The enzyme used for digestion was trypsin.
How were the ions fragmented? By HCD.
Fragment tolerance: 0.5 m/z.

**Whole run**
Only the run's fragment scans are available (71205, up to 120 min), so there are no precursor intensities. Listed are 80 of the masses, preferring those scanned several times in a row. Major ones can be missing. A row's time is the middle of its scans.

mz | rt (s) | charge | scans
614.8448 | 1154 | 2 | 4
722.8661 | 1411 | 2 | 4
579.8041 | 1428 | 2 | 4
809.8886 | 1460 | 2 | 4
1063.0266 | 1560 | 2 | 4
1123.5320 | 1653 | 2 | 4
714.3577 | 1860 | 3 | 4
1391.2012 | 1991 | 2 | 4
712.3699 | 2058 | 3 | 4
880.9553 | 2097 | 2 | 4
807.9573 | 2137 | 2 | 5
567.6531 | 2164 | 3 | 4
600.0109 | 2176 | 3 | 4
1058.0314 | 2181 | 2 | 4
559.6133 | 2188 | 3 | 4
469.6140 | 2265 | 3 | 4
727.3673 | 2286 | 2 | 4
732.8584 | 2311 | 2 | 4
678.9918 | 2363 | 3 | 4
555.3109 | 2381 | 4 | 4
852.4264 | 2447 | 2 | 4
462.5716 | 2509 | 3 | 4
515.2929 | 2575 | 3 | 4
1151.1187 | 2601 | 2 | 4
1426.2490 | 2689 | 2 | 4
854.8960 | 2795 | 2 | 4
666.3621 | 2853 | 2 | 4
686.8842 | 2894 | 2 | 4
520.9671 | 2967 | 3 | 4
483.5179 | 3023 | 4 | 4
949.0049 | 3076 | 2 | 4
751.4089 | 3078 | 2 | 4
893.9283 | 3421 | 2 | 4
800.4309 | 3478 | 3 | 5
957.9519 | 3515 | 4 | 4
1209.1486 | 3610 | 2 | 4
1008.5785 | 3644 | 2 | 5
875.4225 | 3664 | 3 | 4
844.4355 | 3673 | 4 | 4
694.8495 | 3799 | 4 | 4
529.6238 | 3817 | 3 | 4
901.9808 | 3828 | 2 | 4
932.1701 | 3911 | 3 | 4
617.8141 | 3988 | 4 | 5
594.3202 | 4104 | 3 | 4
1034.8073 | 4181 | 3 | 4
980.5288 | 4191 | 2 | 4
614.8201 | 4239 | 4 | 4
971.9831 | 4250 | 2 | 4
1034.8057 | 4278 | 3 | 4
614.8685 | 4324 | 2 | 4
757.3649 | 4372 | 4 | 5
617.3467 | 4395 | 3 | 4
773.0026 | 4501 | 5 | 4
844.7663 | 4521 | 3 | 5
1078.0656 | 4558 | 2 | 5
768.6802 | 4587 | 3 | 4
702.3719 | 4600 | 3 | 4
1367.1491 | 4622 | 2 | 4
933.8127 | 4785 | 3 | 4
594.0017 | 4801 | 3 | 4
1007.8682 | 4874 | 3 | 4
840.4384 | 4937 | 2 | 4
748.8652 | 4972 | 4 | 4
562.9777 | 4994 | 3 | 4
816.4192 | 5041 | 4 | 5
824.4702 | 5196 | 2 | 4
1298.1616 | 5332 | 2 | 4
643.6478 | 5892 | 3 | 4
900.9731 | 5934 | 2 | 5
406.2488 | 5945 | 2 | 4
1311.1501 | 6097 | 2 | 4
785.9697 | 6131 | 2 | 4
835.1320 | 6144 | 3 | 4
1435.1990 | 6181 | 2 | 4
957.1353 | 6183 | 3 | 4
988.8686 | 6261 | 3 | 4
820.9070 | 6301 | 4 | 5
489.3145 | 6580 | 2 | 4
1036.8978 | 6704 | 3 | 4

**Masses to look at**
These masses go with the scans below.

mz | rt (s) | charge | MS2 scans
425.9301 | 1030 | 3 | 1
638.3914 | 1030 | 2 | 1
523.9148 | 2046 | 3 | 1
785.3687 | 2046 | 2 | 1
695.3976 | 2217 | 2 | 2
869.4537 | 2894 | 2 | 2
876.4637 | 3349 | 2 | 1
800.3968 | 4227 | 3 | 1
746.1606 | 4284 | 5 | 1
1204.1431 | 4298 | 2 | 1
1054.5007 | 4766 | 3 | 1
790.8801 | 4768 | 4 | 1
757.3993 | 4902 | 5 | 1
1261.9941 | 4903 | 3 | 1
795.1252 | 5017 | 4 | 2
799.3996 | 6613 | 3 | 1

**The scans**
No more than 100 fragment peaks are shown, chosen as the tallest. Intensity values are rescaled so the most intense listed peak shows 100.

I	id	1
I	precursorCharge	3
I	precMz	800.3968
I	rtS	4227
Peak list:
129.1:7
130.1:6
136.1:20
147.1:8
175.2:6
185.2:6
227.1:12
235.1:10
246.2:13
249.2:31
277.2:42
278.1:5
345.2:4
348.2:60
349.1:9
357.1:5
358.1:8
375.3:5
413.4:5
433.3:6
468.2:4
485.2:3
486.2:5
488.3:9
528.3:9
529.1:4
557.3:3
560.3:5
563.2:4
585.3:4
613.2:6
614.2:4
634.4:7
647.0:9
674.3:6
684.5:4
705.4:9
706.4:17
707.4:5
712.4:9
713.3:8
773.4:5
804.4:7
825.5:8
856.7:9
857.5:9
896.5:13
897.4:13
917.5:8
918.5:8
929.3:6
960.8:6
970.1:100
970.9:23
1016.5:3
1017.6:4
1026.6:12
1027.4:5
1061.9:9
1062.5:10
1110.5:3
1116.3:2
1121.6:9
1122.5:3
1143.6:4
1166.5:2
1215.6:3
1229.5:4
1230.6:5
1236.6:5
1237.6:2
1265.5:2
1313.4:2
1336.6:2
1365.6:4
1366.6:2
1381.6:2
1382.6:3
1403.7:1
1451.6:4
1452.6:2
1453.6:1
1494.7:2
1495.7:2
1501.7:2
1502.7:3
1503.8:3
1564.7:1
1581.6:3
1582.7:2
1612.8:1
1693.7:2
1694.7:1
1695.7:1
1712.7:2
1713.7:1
Identified fragments: y1 (147.1) | y2 (246.2) | y3 (375.3) | y4 (488.3) | y6 (674.3) | y7 (773.4) | y10 (1121.6) | y11 (1236.6) | y12 (1365.6) | y13 (1494.7) | y14 (1581.6) | y14^3 (528.3) | y15 (1712.7) | y15^2 (856.7) | y17^2 (970.1) | y17^3 (647.0) | y18^2 (1026.6) | y19^2 (1062.5) | y20^2 (1143.6) | b2 (277.2) | b3 (348.2) | y1-18 (129.1) | y3-18 (357.1) | y5-18 (585.3) | b9-18 (1016.5) | a2 (249.2) | a4 (433.3) | immonium Y (136.1) | y10 13C (1122.5) | y11 13C (1237.6) | y12 13C (1366.6) | y13 13C (1495.7) | y14 13C (1582.7) | y15 13C (1713.7)
Leading candidate: IYALPEMSEEDGYKVADLEVK (99%)

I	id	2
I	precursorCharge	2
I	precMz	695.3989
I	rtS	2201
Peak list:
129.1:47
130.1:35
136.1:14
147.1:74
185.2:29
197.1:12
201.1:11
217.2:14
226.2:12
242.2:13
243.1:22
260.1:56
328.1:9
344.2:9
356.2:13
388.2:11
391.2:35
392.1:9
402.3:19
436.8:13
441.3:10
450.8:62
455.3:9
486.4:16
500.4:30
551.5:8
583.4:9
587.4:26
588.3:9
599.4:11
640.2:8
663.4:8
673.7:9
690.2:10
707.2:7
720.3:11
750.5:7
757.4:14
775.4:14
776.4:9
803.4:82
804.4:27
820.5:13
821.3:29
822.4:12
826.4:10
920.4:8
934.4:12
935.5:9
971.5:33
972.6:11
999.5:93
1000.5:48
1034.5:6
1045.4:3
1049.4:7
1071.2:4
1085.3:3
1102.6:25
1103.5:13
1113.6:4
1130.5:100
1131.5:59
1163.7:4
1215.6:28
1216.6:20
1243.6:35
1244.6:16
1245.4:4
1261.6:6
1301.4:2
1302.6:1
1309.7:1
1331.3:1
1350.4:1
Identified fragments: y1 (147.1) | y2 (260.1) | y3 (391.2) | y5 (587.4) | y6 (750.5) | y8 (920.4) | y9 (1049.4) | b2 (185.2) | b5 (583.4) | b6 (640.2) | b7 (803.4) | b7^2 (402.3) | b8^2 (450.8) | b9 (999.5) | b9^2 (500.4) | b10 (1130.5) | b11 (1243.6) | y1-18 (129.1) | y2-18 (242.2) | y2-17 (243.1) | b10-17 (1113.6) | a7 (775.4) | a10 (1102.6) | a11 (1215.6) | immonium Y (136.1) | y3 13C (392.1) | y5 13C (588.3) | b7 13C (804.4) | b9 13C (1000.5) | b10 13C (1131.5) | b11 13C (1244.6)
Leading candidate: IAREIGYPVMIK (99%)

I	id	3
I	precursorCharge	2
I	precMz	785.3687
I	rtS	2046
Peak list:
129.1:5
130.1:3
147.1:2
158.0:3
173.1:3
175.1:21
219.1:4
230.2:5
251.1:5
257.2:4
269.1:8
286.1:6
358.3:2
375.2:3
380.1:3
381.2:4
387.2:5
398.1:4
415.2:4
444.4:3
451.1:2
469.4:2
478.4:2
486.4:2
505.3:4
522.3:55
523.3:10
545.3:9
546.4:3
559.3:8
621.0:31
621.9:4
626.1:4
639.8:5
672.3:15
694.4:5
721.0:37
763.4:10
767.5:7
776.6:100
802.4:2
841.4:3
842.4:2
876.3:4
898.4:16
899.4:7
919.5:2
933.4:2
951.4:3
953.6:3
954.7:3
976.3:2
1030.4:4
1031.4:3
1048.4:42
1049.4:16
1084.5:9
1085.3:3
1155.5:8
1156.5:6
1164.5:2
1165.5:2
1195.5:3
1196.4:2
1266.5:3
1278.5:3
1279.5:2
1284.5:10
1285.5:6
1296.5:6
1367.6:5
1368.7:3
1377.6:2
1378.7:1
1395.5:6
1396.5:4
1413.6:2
Identified fragments: y1 (175.1) | y3 (375.2) | y4 (522.3) | y6 (694.4) | y7 (841.4) | y8 (898.4) | y10 (1084.5) | y11 (1155.5) | y12 (1284.5) | y13^2 (721.0) | b2 (286.1) | b3 (415.2) | b6 (672.3) | b8 (876.3) | b9 (933.4) | b10 (1048.4) | b11 (1195.5) | b12 (1296.5) | b13 (1395.5) | y1-17 (158.0) | y12-18 (1266.5) | b2-17 (269.1) | b3-17 (398.1) | b10-18 (1030.4) | b12-18 (1278.5) | b13-18 (1377.6) | a3 (387.2) | a13 (1367.6) | precursor-18^2 (776.6) | y4 13C (523.3) | y7 13C (842.4) | y8 13C (899.4) | b10 13C (1049.4) | y10 13C (1085.3) | y11 13C (1156.5) | b11 13C (1196.4) | y12 13C (1285.5) | b13 13C (1396.5)
Leading candidate: EREAGEGFGDFTVR (99%)

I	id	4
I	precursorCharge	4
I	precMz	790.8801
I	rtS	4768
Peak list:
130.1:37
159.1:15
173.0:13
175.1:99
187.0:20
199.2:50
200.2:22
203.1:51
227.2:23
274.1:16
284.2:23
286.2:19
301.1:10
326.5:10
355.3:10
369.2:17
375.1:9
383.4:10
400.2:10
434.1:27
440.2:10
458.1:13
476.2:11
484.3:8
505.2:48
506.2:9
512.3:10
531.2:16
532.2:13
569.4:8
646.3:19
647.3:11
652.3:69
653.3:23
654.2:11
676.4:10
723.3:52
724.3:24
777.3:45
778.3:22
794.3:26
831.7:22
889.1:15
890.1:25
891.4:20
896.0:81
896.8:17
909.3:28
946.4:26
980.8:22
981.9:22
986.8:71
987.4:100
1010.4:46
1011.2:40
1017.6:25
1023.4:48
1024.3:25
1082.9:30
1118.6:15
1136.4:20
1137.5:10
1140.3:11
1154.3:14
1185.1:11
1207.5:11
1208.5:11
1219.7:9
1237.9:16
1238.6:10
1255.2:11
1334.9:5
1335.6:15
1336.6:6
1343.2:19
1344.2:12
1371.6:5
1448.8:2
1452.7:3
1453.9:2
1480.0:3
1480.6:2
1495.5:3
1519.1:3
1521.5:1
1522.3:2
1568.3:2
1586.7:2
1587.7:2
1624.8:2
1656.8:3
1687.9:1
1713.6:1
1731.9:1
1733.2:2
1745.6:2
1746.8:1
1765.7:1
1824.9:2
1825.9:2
Identified fragments: y1 (175.1) | y3 (434.1) | y4 (505.2) | y5 (652.3) | y6 (723.3) | y7 (794.3) | y8 (909.3) | y9 (1023.4) | y9^2 (512.3) | y10 (1136.4) | y11 (1207.5) | y12 (1335.6) | y13 (1448.8) | y15 (1731.9) | y21^2 (1237.9) | y23^2 (1343.2) | y23^3 (896.0) | y26^2 (1480.0) | y26^3 (986.8) | y27^3 (1010.4) | b2 (203.1) | b5 (476.2) | b16 (1825.9) | b22^2 (1219.7) | b23^2 (1255.2) | y2-17 (286.2) | y7-17 (777.3) | b5-18 or b9^2 (458.1) | immonium W (159.1) | y4 13C (506.2) | y5 13C (653.3) | y6 13C (724.3) | y7-17 13C (778.3) | y9 13C (1024.3) | y10 13C (1137.5) | y12 13C (1336.6)
Leading candidate: MASGEPLNDDDRKPWLQALNDAAFAMQR (99%)

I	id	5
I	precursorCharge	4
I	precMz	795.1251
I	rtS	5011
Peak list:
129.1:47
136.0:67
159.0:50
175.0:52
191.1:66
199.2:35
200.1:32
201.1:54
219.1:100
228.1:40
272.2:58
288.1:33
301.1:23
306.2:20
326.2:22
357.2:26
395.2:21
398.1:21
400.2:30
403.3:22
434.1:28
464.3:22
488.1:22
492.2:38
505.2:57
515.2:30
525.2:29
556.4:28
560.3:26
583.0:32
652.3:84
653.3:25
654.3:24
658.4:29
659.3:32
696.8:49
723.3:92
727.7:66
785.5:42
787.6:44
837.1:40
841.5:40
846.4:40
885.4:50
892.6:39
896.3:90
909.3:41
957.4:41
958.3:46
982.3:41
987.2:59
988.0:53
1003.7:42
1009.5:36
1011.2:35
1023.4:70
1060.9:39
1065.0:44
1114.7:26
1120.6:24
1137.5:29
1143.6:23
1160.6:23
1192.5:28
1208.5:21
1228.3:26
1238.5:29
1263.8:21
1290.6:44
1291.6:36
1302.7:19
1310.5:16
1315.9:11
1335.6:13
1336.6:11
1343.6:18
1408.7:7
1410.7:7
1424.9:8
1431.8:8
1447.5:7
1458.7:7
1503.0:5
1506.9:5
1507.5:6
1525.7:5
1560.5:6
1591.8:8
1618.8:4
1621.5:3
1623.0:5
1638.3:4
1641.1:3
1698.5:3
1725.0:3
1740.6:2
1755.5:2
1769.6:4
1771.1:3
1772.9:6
Relative to scan 4, the neutral mass is about 16.98 Da heavier. Recurring here: scan 4's y3, y4, y5, y6, y8, y23^2, y23^3 and y26^3. Moved by the same mass, divided by the ion's charge: that scan's b22^2 to 1228.3, b23^2 to 1263.8.
Identified fragments: y1 (175.0) | y3 (434.1) | y4 (505.2) | y5 (652.3) | y6 (723.3) | y8 (909.3) | y10 (1137.5) | y11 (1208.5) | y12 (1336.6) | y21^2 (1238.5) | y23^2 (1343.6) | y23^3 (896.3) | y24^2 (1408.7) | y25^3 (958.3) | y26^3 (987.2) | b2 (219.1) | b3 (306.2) | b5 (492.2) | b12^2 (659.3) | b14^3 (515.2) | b21^2 (1192.5) | b22^2 (1228.3) | b23^2 (1263.8) | y4-17 (488.1) | y14-17 (1618.8) | y27-18^2 (1506.9) | b2-18 (201.1) | a2 (191.1) | immonium W (159.0) | y5 13C (653.3)
Leading candidate: M[+15.9949]ASGEPLNDDDRKPWLQALN[+0.9840]DAAFAMQR (60%); alternatively M[+15.9949]ASGEPLNDDDRKPWLQ[+0.9840]ALNDAAFAMQR (10%); alternatively M[+15.9949]ASGEPLN[+0.9840]DDDRKPWLQALNDAAFAMQR (5%)
These differ only in where the modification sits.

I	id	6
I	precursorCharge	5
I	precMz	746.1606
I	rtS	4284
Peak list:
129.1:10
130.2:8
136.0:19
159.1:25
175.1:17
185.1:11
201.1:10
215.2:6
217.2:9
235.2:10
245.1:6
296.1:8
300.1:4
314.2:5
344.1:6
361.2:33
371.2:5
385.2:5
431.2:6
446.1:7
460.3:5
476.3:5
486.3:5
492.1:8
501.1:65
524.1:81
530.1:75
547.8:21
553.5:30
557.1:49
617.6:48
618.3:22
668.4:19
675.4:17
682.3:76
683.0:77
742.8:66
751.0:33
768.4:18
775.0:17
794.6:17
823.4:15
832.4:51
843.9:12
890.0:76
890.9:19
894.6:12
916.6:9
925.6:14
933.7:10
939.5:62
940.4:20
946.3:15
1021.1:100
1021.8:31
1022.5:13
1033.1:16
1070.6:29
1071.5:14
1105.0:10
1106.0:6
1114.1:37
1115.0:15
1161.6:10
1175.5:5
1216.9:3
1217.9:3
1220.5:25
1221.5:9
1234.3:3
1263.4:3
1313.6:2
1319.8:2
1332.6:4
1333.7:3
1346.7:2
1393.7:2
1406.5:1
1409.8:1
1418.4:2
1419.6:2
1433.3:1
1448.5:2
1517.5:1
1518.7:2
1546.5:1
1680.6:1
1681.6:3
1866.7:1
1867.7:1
Identified fragments: y1 (175.1) | y3 (361.2) | y4 (476.3) | y8^2 (460.3) | y10 (1234.3) | y12^2 (768.4) | y14^2 (890.0) | y15^2 (939.5) | y16^2 (1021.1) | y17^2 (1070.6) | y18^2 (1114.1) | b2 (185.1) | b5 (553.5) | b6 (682.3) | b13^2 (751.0) | b14^2 (794.6) | b15^2 (843.9) | b16^3 (617.6) | b25^3 (1021.8) | y3-17 (344.1) | y11-17 (1332.6) | y12-17 (1518.7) | y18-18^2 (1105.0) | b16-18^2 (916.6) | y11^2 or y16-18^3 (675.4) | precursor-18^5 (742.8) | immonium Y (136.0) | immonium W (159.1) | y11-17 13C (1333.7)
Leading candidate: ALRPDEDRLSPLHSVYVDQWDWERVMGDGER (99%)

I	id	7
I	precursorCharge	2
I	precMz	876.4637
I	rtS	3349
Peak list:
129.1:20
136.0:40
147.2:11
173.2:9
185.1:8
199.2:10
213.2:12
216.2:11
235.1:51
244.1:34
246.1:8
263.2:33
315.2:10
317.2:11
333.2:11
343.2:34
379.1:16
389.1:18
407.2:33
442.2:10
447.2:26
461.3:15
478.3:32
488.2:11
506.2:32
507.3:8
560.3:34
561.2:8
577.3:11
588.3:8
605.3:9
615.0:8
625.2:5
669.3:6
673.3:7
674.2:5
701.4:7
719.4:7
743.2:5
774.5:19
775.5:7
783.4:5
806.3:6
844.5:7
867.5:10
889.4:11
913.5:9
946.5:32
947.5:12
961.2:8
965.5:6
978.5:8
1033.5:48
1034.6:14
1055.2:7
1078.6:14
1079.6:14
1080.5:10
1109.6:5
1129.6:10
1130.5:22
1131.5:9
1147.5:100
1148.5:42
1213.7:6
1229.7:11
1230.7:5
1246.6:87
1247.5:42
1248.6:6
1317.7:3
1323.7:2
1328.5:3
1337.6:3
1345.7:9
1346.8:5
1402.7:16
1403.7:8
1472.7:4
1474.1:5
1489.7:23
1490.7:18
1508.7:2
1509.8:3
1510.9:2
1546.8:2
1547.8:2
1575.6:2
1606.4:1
Identified fragments: none
Leading candidate: unassigned

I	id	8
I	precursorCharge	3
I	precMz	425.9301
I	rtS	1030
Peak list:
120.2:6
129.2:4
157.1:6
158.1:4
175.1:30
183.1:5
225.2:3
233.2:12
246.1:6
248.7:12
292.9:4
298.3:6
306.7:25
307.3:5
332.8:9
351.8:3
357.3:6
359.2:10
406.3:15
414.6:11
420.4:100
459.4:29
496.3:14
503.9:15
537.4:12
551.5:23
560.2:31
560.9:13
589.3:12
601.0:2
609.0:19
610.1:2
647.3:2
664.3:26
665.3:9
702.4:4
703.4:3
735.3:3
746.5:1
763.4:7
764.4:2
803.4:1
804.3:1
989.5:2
Identified fragments: y1 (175.1) | y2 (246.1) | y3 (359.2) | y4 (496.3) | y4^2 (248.7) | y6 (664.3) | y6^2 (332.8) | y9^2 (503.9) | y10^2 (560.2) | b3 (357.3) | b8^2 (459.4) | y1-18 (157.1) | b7-17 (763.4) | a1 (129.2) | b5^2 or b8^3 (306.7) | b10^2 or y10-18^2 (551.5) | y6 13C (665.3) | b7-17 13C (764.4)
Leading candidate: RLSVRPAHLAR (99%)

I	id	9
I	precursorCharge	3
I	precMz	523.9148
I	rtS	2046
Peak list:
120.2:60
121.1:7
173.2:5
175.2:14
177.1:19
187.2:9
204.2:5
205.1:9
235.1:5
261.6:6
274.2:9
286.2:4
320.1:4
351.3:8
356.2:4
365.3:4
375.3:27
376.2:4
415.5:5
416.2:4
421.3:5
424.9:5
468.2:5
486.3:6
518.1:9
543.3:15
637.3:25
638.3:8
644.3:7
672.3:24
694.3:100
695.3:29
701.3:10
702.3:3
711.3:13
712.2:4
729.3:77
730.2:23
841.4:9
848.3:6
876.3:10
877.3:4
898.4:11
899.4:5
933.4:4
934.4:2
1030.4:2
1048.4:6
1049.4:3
The same neutral mass as scan 3, in a different charge state and at about the same time. Recurring here: scan 3's b8, b9, b10, y1, y3, y6, y7 and y8.
Identified fragments: y1 (175.2) | y2 (274.2) | y3 (375.3) | y4^2 (261.6) | y5 (637.3) | y6 (694.3) | y7 (841.4) | y7^2 (421.3) | y8 (898.4) | b2 (286.2) | b4 (486.3) | b5 (543.3) | b6 (672.3) | b7 (729.3) | b7^2 (365.3) | b8 (876.3) | b9 (933.4) | b10 (1048.4) | b4-18 (468.2) | b7-18 (711.3) | b7-18^2 (356.2) | b10-18 (1030.4) | a6 (644.3) | a7 (701.3) | precursor-18^3 (518.1) | immonium F (120.2) | y3 13C (376.2) | y5 13C (638.3) | y6 13C (695.3) | b7-18 13C (712.2) | b7 13C (730.2) | b8 13C (877.3) | y8 13C (899.4) | b9 13C (934.4) | b10 13C (1049.4)
Leading candidate: EREAGEGFGDFTVR (99%)

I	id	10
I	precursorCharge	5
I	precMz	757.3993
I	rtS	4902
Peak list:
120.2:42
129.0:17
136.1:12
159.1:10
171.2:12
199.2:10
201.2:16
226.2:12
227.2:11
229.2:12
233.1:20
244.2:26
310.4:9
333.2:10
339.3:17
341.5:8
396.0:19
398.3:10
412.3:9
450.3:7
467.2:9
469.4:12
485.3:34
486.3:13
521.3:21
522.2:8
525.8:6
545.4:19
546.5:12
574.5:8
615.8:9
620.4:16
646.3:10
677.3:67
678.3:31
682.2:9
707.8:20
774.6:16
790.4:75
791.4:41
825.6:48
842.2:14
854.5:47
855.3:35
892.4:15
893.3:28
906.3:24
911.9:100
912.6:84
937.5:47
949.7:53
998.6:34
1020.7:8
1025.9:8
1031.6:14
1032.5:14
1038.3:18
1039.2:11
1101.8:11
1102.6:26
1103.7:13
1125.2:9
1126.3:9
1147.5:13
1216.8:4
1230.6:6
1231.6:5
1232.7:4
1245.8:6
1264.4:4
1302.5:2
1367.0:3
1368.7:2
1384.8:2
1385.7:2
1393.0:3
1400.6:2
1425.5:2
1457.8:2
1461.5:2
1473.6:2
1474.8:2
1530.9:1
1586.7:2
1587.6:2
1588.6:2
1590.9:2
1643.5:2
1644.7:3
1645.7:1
Identified fragments: y2 (244.2) | y5 (485.3) | y9 (854.5) | y12 (1147.5) | y12^2 (574.5) | y20^2 (1038.3) | y27^2 (1367.0) | y27^3 (911.9) | y28^3 (949.7) | y29^3 (998.6) | b4 (450.3) | b5 (521.3) | b6 (620.4) | b7 (677.3) | b7^2 (339.3) | b8 (790.4) | b8^2 (396.0) | b9 (937.5) | b9^2 (469.4) | b10^2 (525.8) | y1-18 (129.0) | y2-18 (226.2) | y5-18 (467.2) | immonium F (120.2) | y5 13C (486.3) | b5 13C (522.2) | b7 13C (678.3) | b8 13C (791.4)
Leading candidate: HQIAAVGLFLGDGDSVKVTQLDEELGHVGLAQPGSPK (90%)

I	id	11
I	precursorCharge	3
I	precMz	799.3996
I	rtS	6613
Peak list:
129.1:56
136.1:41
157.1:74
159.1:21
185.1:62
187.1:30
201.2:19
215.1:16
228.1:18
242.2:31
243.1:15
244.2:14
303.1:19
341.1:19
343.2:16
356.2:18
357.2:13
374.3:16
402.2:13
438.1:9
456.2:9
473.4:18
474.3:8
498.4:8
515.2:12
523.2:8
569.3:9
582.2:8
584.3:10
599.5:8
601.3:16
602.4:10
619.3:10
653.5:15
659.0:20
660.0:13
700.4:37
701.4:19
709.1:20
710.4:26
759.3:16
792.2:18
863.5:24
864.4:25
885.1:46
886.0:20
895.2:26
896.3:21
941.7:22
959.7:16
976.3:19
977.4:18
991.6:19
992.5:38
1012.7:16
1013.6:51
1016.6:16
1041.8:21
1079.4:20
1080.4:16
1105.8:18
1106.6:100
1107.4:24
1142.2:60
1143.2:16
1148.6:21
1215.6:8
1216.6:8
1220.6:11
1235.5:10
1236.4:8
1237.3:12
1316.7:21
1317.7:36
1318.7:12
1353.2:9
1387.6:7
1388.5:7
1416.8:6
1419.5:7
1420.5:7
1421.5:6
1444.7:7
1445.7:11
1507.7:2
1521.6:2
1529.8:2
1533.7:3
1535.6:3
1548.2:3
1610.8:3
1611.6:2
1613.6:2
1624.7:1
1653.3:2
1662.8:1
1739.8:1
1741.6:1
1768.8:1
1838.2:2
Identified fragments: y3 (374.3) | y4 (473.4) | y5 (602.4) | y7 (864.4) | y11 (1220.6) | y12 (1317.7) | y14 (1445.7) | y15^2 (792.2) | y17 (1768.8) | y17^2 (885.1) | y20^2 (1013.6) | y22^2 (1106.6) | y23^2 (1142.2) | b2 (185.1) | b3 (242.2) | b12 (1079.4) | b16 (1419.5) | b16^2 (710.4) | y1-18 (129.1) | y2-18 (228.1) | y3-18 (356.2) | a2 (157.1) | a4 or b8^2 (343.2) | immonium Y (136.1) | b12 13C (1080.4) | y12 13C (1318.7) | b16 13C (1420.5)
Leading candidate: LAGEGEAGEHGAPAGDLYVQ[+0.9840]VQVK (45%)

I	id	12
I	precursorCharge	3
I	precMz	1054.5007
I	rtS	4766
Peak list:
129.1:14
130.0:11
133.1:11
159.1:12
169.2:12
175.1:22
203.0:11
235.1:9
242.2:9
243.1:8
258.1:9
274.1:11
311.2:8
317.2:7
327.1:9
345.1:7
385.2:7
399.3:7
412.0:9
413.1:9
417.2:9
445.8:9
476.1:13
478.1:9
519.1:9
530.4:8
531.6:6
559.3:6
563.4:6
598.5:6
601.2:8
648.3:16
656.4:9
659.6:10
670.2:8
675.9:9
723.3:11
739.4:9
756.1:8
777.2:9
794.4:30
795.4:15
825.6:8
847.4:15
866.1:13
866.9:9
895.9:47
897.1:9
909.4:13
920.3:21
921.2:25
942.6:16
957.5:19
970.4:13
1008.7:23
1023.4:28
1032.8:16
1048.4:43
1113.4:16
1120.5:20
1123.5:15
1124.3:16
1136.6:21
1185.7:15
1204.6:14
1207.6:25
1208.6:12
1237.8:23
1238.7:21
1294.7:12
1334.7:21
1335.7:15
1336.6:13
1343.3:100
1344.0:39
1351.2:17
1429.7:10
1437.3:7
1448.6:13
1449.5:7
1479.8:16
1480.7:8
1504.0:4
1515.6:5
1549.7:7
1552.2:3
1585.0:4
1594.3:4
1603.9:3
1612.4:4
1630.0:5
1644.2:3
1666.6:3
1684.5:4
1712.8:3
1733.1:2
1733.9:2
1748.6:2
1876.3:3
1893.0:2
Identified fragments: y1 (175.1) | y6 (723.3) | y7 (794.4) | y8 (909.4) | y9 (1023.4) | y10 (1136.6) | y11 (1207.6) | y13 (1448.6) | y17^2 (1008.7) | y19^2 (1123.5) | y22^2 (1294.7) | y23^2 (1343.3) | y23^3 (895.9) | y26^2 (1479.8) | b2 (203.0) | b5 (476.1) | b15 (1712.8) | b18^3 (675.9) | y3-17 (417.2) | b13 or b26^2 (1429.7) | precursor-18^3 (1048.4) | immonium W (159.1) | y7 13C (795.4) | y11 13C (1208.6) | y13 13C (1449.5)
Leading candidate: MASGEPLNDDDRKPWLQALNDAAFAMQR selected as M+1 (80%); alternatively MASGEPLNDDDRKPWLQ[+0.9840]ALNDAAFAMQR (5%)
A deamidated peptide is hard to tell from a heavier isotope of the unmodified one.

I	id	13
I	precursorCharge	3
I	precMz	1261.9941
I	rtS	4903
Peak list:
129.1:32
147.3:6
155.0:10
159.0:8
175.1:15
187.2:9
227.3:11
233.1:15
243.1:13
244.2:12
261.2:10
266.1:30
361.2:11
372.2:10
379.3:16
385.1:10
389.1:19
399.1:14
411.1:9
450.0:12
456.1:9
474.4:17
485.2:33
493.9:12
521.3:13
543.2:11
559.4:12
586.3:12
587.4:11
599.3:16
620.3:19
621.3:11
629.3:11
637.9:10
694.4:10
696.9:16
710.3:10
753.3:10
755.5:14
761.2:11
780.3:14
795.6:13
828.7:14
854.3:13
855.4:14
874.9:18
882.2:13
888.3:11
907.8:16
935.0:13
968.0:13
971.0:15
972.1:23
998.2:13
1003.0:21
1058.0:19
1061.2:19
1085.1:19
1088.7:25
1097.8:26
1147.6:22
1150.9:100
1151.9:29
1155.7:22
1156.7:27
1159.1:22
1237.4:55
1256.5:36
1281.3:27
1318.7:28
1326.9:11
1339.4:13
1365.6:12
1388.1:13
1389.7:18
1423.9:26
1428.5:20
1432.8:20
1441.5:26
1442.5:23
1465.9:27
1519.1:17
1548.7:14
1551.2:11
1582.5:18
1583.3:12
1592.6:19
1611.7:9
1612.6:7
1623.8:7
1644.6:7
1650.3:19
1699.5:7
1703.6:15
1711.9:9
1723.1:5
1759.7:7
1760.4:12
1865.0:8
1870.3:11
Identified fragments: y1 (147.3) | y5 (485.2) | y5^2 (243.1) | y9 (854.3) | y12 (1147.6) | y14 (1389.7) | y25^2 (1281.3) | y28^2 (1423.9) | y31^2 (1582.5) | y35^2 (1759.7) | b2 (266.1) | b3 (379.3) | b5 (521.3) | b5^2 (261.2) | b6 (620.3) | b25^2 (1318.7) | b32^2 (1650.3) | y1-18 (129.1) | y8-17 (780.3) | y32-17^2 (1623.8) | b3-18 (361.2)
Leading candidate: HQIAAVGLFLGDGDSVKVTQLDEELGHVGLAQPGSPK selected as M+1 (75%); alternatively HQIAAVGLFLGDGDSVKVTQ[+0.9840]LDEELGHVGLAQPGSPK (5%)
A deamidated peptide is hard to tell from a heavier isotope of the unmodified one.

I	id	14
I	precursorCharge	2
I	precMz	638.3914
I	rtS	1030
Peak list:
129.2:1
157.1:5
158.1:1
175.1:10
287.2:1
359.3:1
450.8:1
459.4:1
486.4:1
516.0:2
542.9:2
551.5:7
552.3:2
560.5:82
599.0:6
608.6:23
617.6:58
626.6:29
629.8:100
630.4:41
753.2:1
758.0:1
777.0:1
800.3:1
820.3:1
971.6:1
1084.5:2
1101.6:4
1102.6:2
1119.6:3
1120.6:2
Same neutral mass as scan 8, in a different charge state and at about the same time. The peaks in common include scan 8's y1, y3 and y10^2.
Identified fragments: y1 (175.1) | y3 (359.3) | y10 (1119.6) | y10^2 (560.5) | y1-18 (157.1) | precursor-18^2 (629.8) | y10 13C (1120.6)
Leading candidate: RLSVRPAHLAR (99%)

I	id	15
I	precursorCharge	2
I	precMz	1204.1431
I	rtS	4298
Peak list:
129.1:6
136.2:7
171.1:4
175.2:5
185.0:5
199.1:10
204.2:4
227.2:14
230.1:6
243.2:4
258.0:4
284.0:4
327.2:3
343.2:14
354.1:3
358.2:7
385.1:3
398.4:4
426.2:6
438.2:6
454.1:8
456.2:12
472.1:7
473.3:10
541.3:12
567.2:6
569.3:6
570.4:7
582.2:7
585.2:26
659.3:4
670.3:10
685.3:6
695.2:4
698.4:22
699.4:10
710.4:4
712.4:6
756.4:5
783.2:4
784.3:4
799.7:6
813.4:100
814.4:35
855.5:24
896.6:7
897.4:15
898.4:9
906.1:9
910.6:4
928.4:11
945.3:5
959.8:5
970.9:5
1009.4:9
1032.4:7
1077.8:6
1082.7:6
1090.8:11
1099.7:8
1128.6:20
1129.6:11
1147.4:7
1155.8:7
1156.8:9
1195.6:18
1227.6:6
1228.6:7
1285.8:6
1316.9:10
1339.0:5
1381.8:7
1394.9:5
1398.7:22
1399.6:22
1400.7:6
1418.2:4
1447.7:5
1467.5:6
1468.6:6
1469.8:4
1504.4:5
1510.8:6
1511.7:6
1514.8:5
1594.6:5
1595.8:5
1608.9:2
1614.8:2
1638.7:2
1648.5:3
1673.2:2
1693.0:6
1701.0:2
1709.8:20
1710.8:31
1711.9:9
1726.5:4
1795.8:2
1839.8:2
Identified fragments: y2 (204.2) | y4 (473.3) | y7 (813.4) | y8 (928.4) | y10 (1128.6) | y11 (1227.6) | y13 (1398.7) | y14 (1511.7) | y14^2 (756.4) | y16 (1709.8) | y16^2 (855.5) | y21^2 (1090.8) | b2 (227.2) | b3 (284.0) | b5 (456.2) | b6 (569.3) | b7 (698.4) | b10 (1009.4) | y1-18 (129.1) | y5-17 (585.2) | y15-17 (1595.8) | b5-18 (438.2) | a2 (199.1) | a6 (541.3) | a7 (670.3) | b7 13C (699.4) | y7 13C (814.4) | y10 13C (1129.6) | y13 13C (1399.6)
Leading candidate: ILGGDLEPTLGNVSLDPNERIGK (99%)

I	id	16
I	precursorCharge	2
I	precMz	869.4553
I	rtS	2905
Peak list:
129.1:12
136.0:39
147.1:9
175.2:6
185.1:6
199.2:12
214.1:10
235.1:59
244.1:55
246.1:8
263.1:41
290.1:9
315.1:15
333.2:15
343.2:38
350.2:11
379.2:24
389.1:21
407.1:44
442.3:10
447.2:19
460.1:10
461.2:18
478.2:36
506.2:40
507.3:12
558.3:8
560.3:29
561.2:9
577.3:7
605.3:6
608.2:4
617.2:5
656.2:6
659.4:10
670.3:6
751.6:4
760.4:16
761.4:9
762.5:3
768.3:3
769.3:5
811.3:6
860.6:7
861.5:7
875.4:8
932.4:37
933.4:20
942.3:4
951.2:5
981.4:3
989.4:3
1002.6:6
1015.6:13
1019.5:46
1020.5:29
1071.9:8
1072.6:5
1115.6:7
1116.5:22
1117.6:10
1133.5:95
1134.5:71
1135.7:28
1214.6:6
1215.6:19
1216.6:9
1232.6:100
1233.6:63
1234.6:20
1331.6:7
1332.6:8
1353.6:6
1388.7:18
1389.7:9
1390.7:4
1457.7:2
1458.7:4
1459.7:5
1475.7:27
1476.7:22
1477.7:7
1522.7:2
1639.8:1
Identified fragments: y1 (147.1) | y2 (246.1) | y3 (333.2) | y4 (447.2) | y5 (560.3) | y6 (659.4) | y7 (760.4) | y8 (875.4) | y9 (932.4) | y10 (1019.5) | y11 (1133.5) | y12 (1232.6) | y13 (1331.6) | y14 (1388.7) | y15 (1475.7) | b2 (263.1) | b3 (350.2) | b4 (407.1) | b5 (506.2) | b6 (605.3) | y1-18 (129.1) | y3-18 (315.1) | y10-17 (1002.6) | y11-18 (1115.6) | y11-17 (1116.5) | y11-18^2 (558.3) | y12-18 (1214.6) | y12-17 (1215.6) | y15-18 (1457.7) | y15-17 (1458.7) | b4-18 (389.1) | a2 (235.1) | a4 (379.2) | a5 (478.2) | a6 (577.3) | immonium Y (136.0) | b5 13C (507.3) | y5 13C (561.2) | y7 13C (761.4) | y9 13C (933.4) | y10 13C (1020.5) | y11-17 13C (1117.6) | y11 13C (1134.5) | y12-17 13C (1216.6) | y12 13C (1233.6) | y13 13C (1332.6) | y14 13C (1389.7) | y15 13C (1476.7)
Leading candidate: VYSGVVNSGDTVLNSVK (99%)

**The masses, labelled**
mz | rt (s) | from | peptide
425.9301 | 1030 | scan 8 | RLSVRPAHLAR
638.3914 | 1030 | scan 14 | RLSVRPAHLAR
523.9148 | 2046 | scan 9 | EREAGEGFGDFTVR
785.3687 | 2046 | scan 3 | EREAGEGFGDFTVR
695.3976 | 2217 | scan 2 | IAREIGYPVMIK
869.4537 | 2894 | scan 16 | VYSGVVNSGDTVLNSVK
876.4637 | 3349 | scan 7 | not assigned
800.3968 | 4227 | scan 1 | IYALPEMSEEDGYKVADLEVK
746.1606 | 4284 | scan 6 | ALRPDEDRLSPLHSVYVDQWDWERVMGDGER
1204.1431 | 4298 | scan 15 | ILGGDLEPTLGNVSLDPNERIGK
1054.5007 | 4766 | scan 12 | MASGEPLNDDDRKPWLQALNDAAFAMQR selected as M+1 (uncertain)
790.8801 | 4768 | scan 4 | MASGEPLNDDDRKPWLQALNDAAFAMQR
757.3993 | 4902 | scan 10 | HQIAAVGLFLGDGDSVKVTQLDEELGHVGLAQPGSPK
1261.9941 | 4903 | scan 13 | HQIAAVGLFLGDGDSVKVTQLDEELGHVGLAQPGSPK selected as M+1 (uncertain)
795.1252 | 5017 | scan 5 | M[+15.9949]ASGEPLNDDDRKPWLQALN[+0.9840]DAAFAMQR (uncertain)
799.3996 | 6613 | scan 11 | LAGEGEAGEHGAPAGDLYVQ[+0.9840]VQVK (only a guess)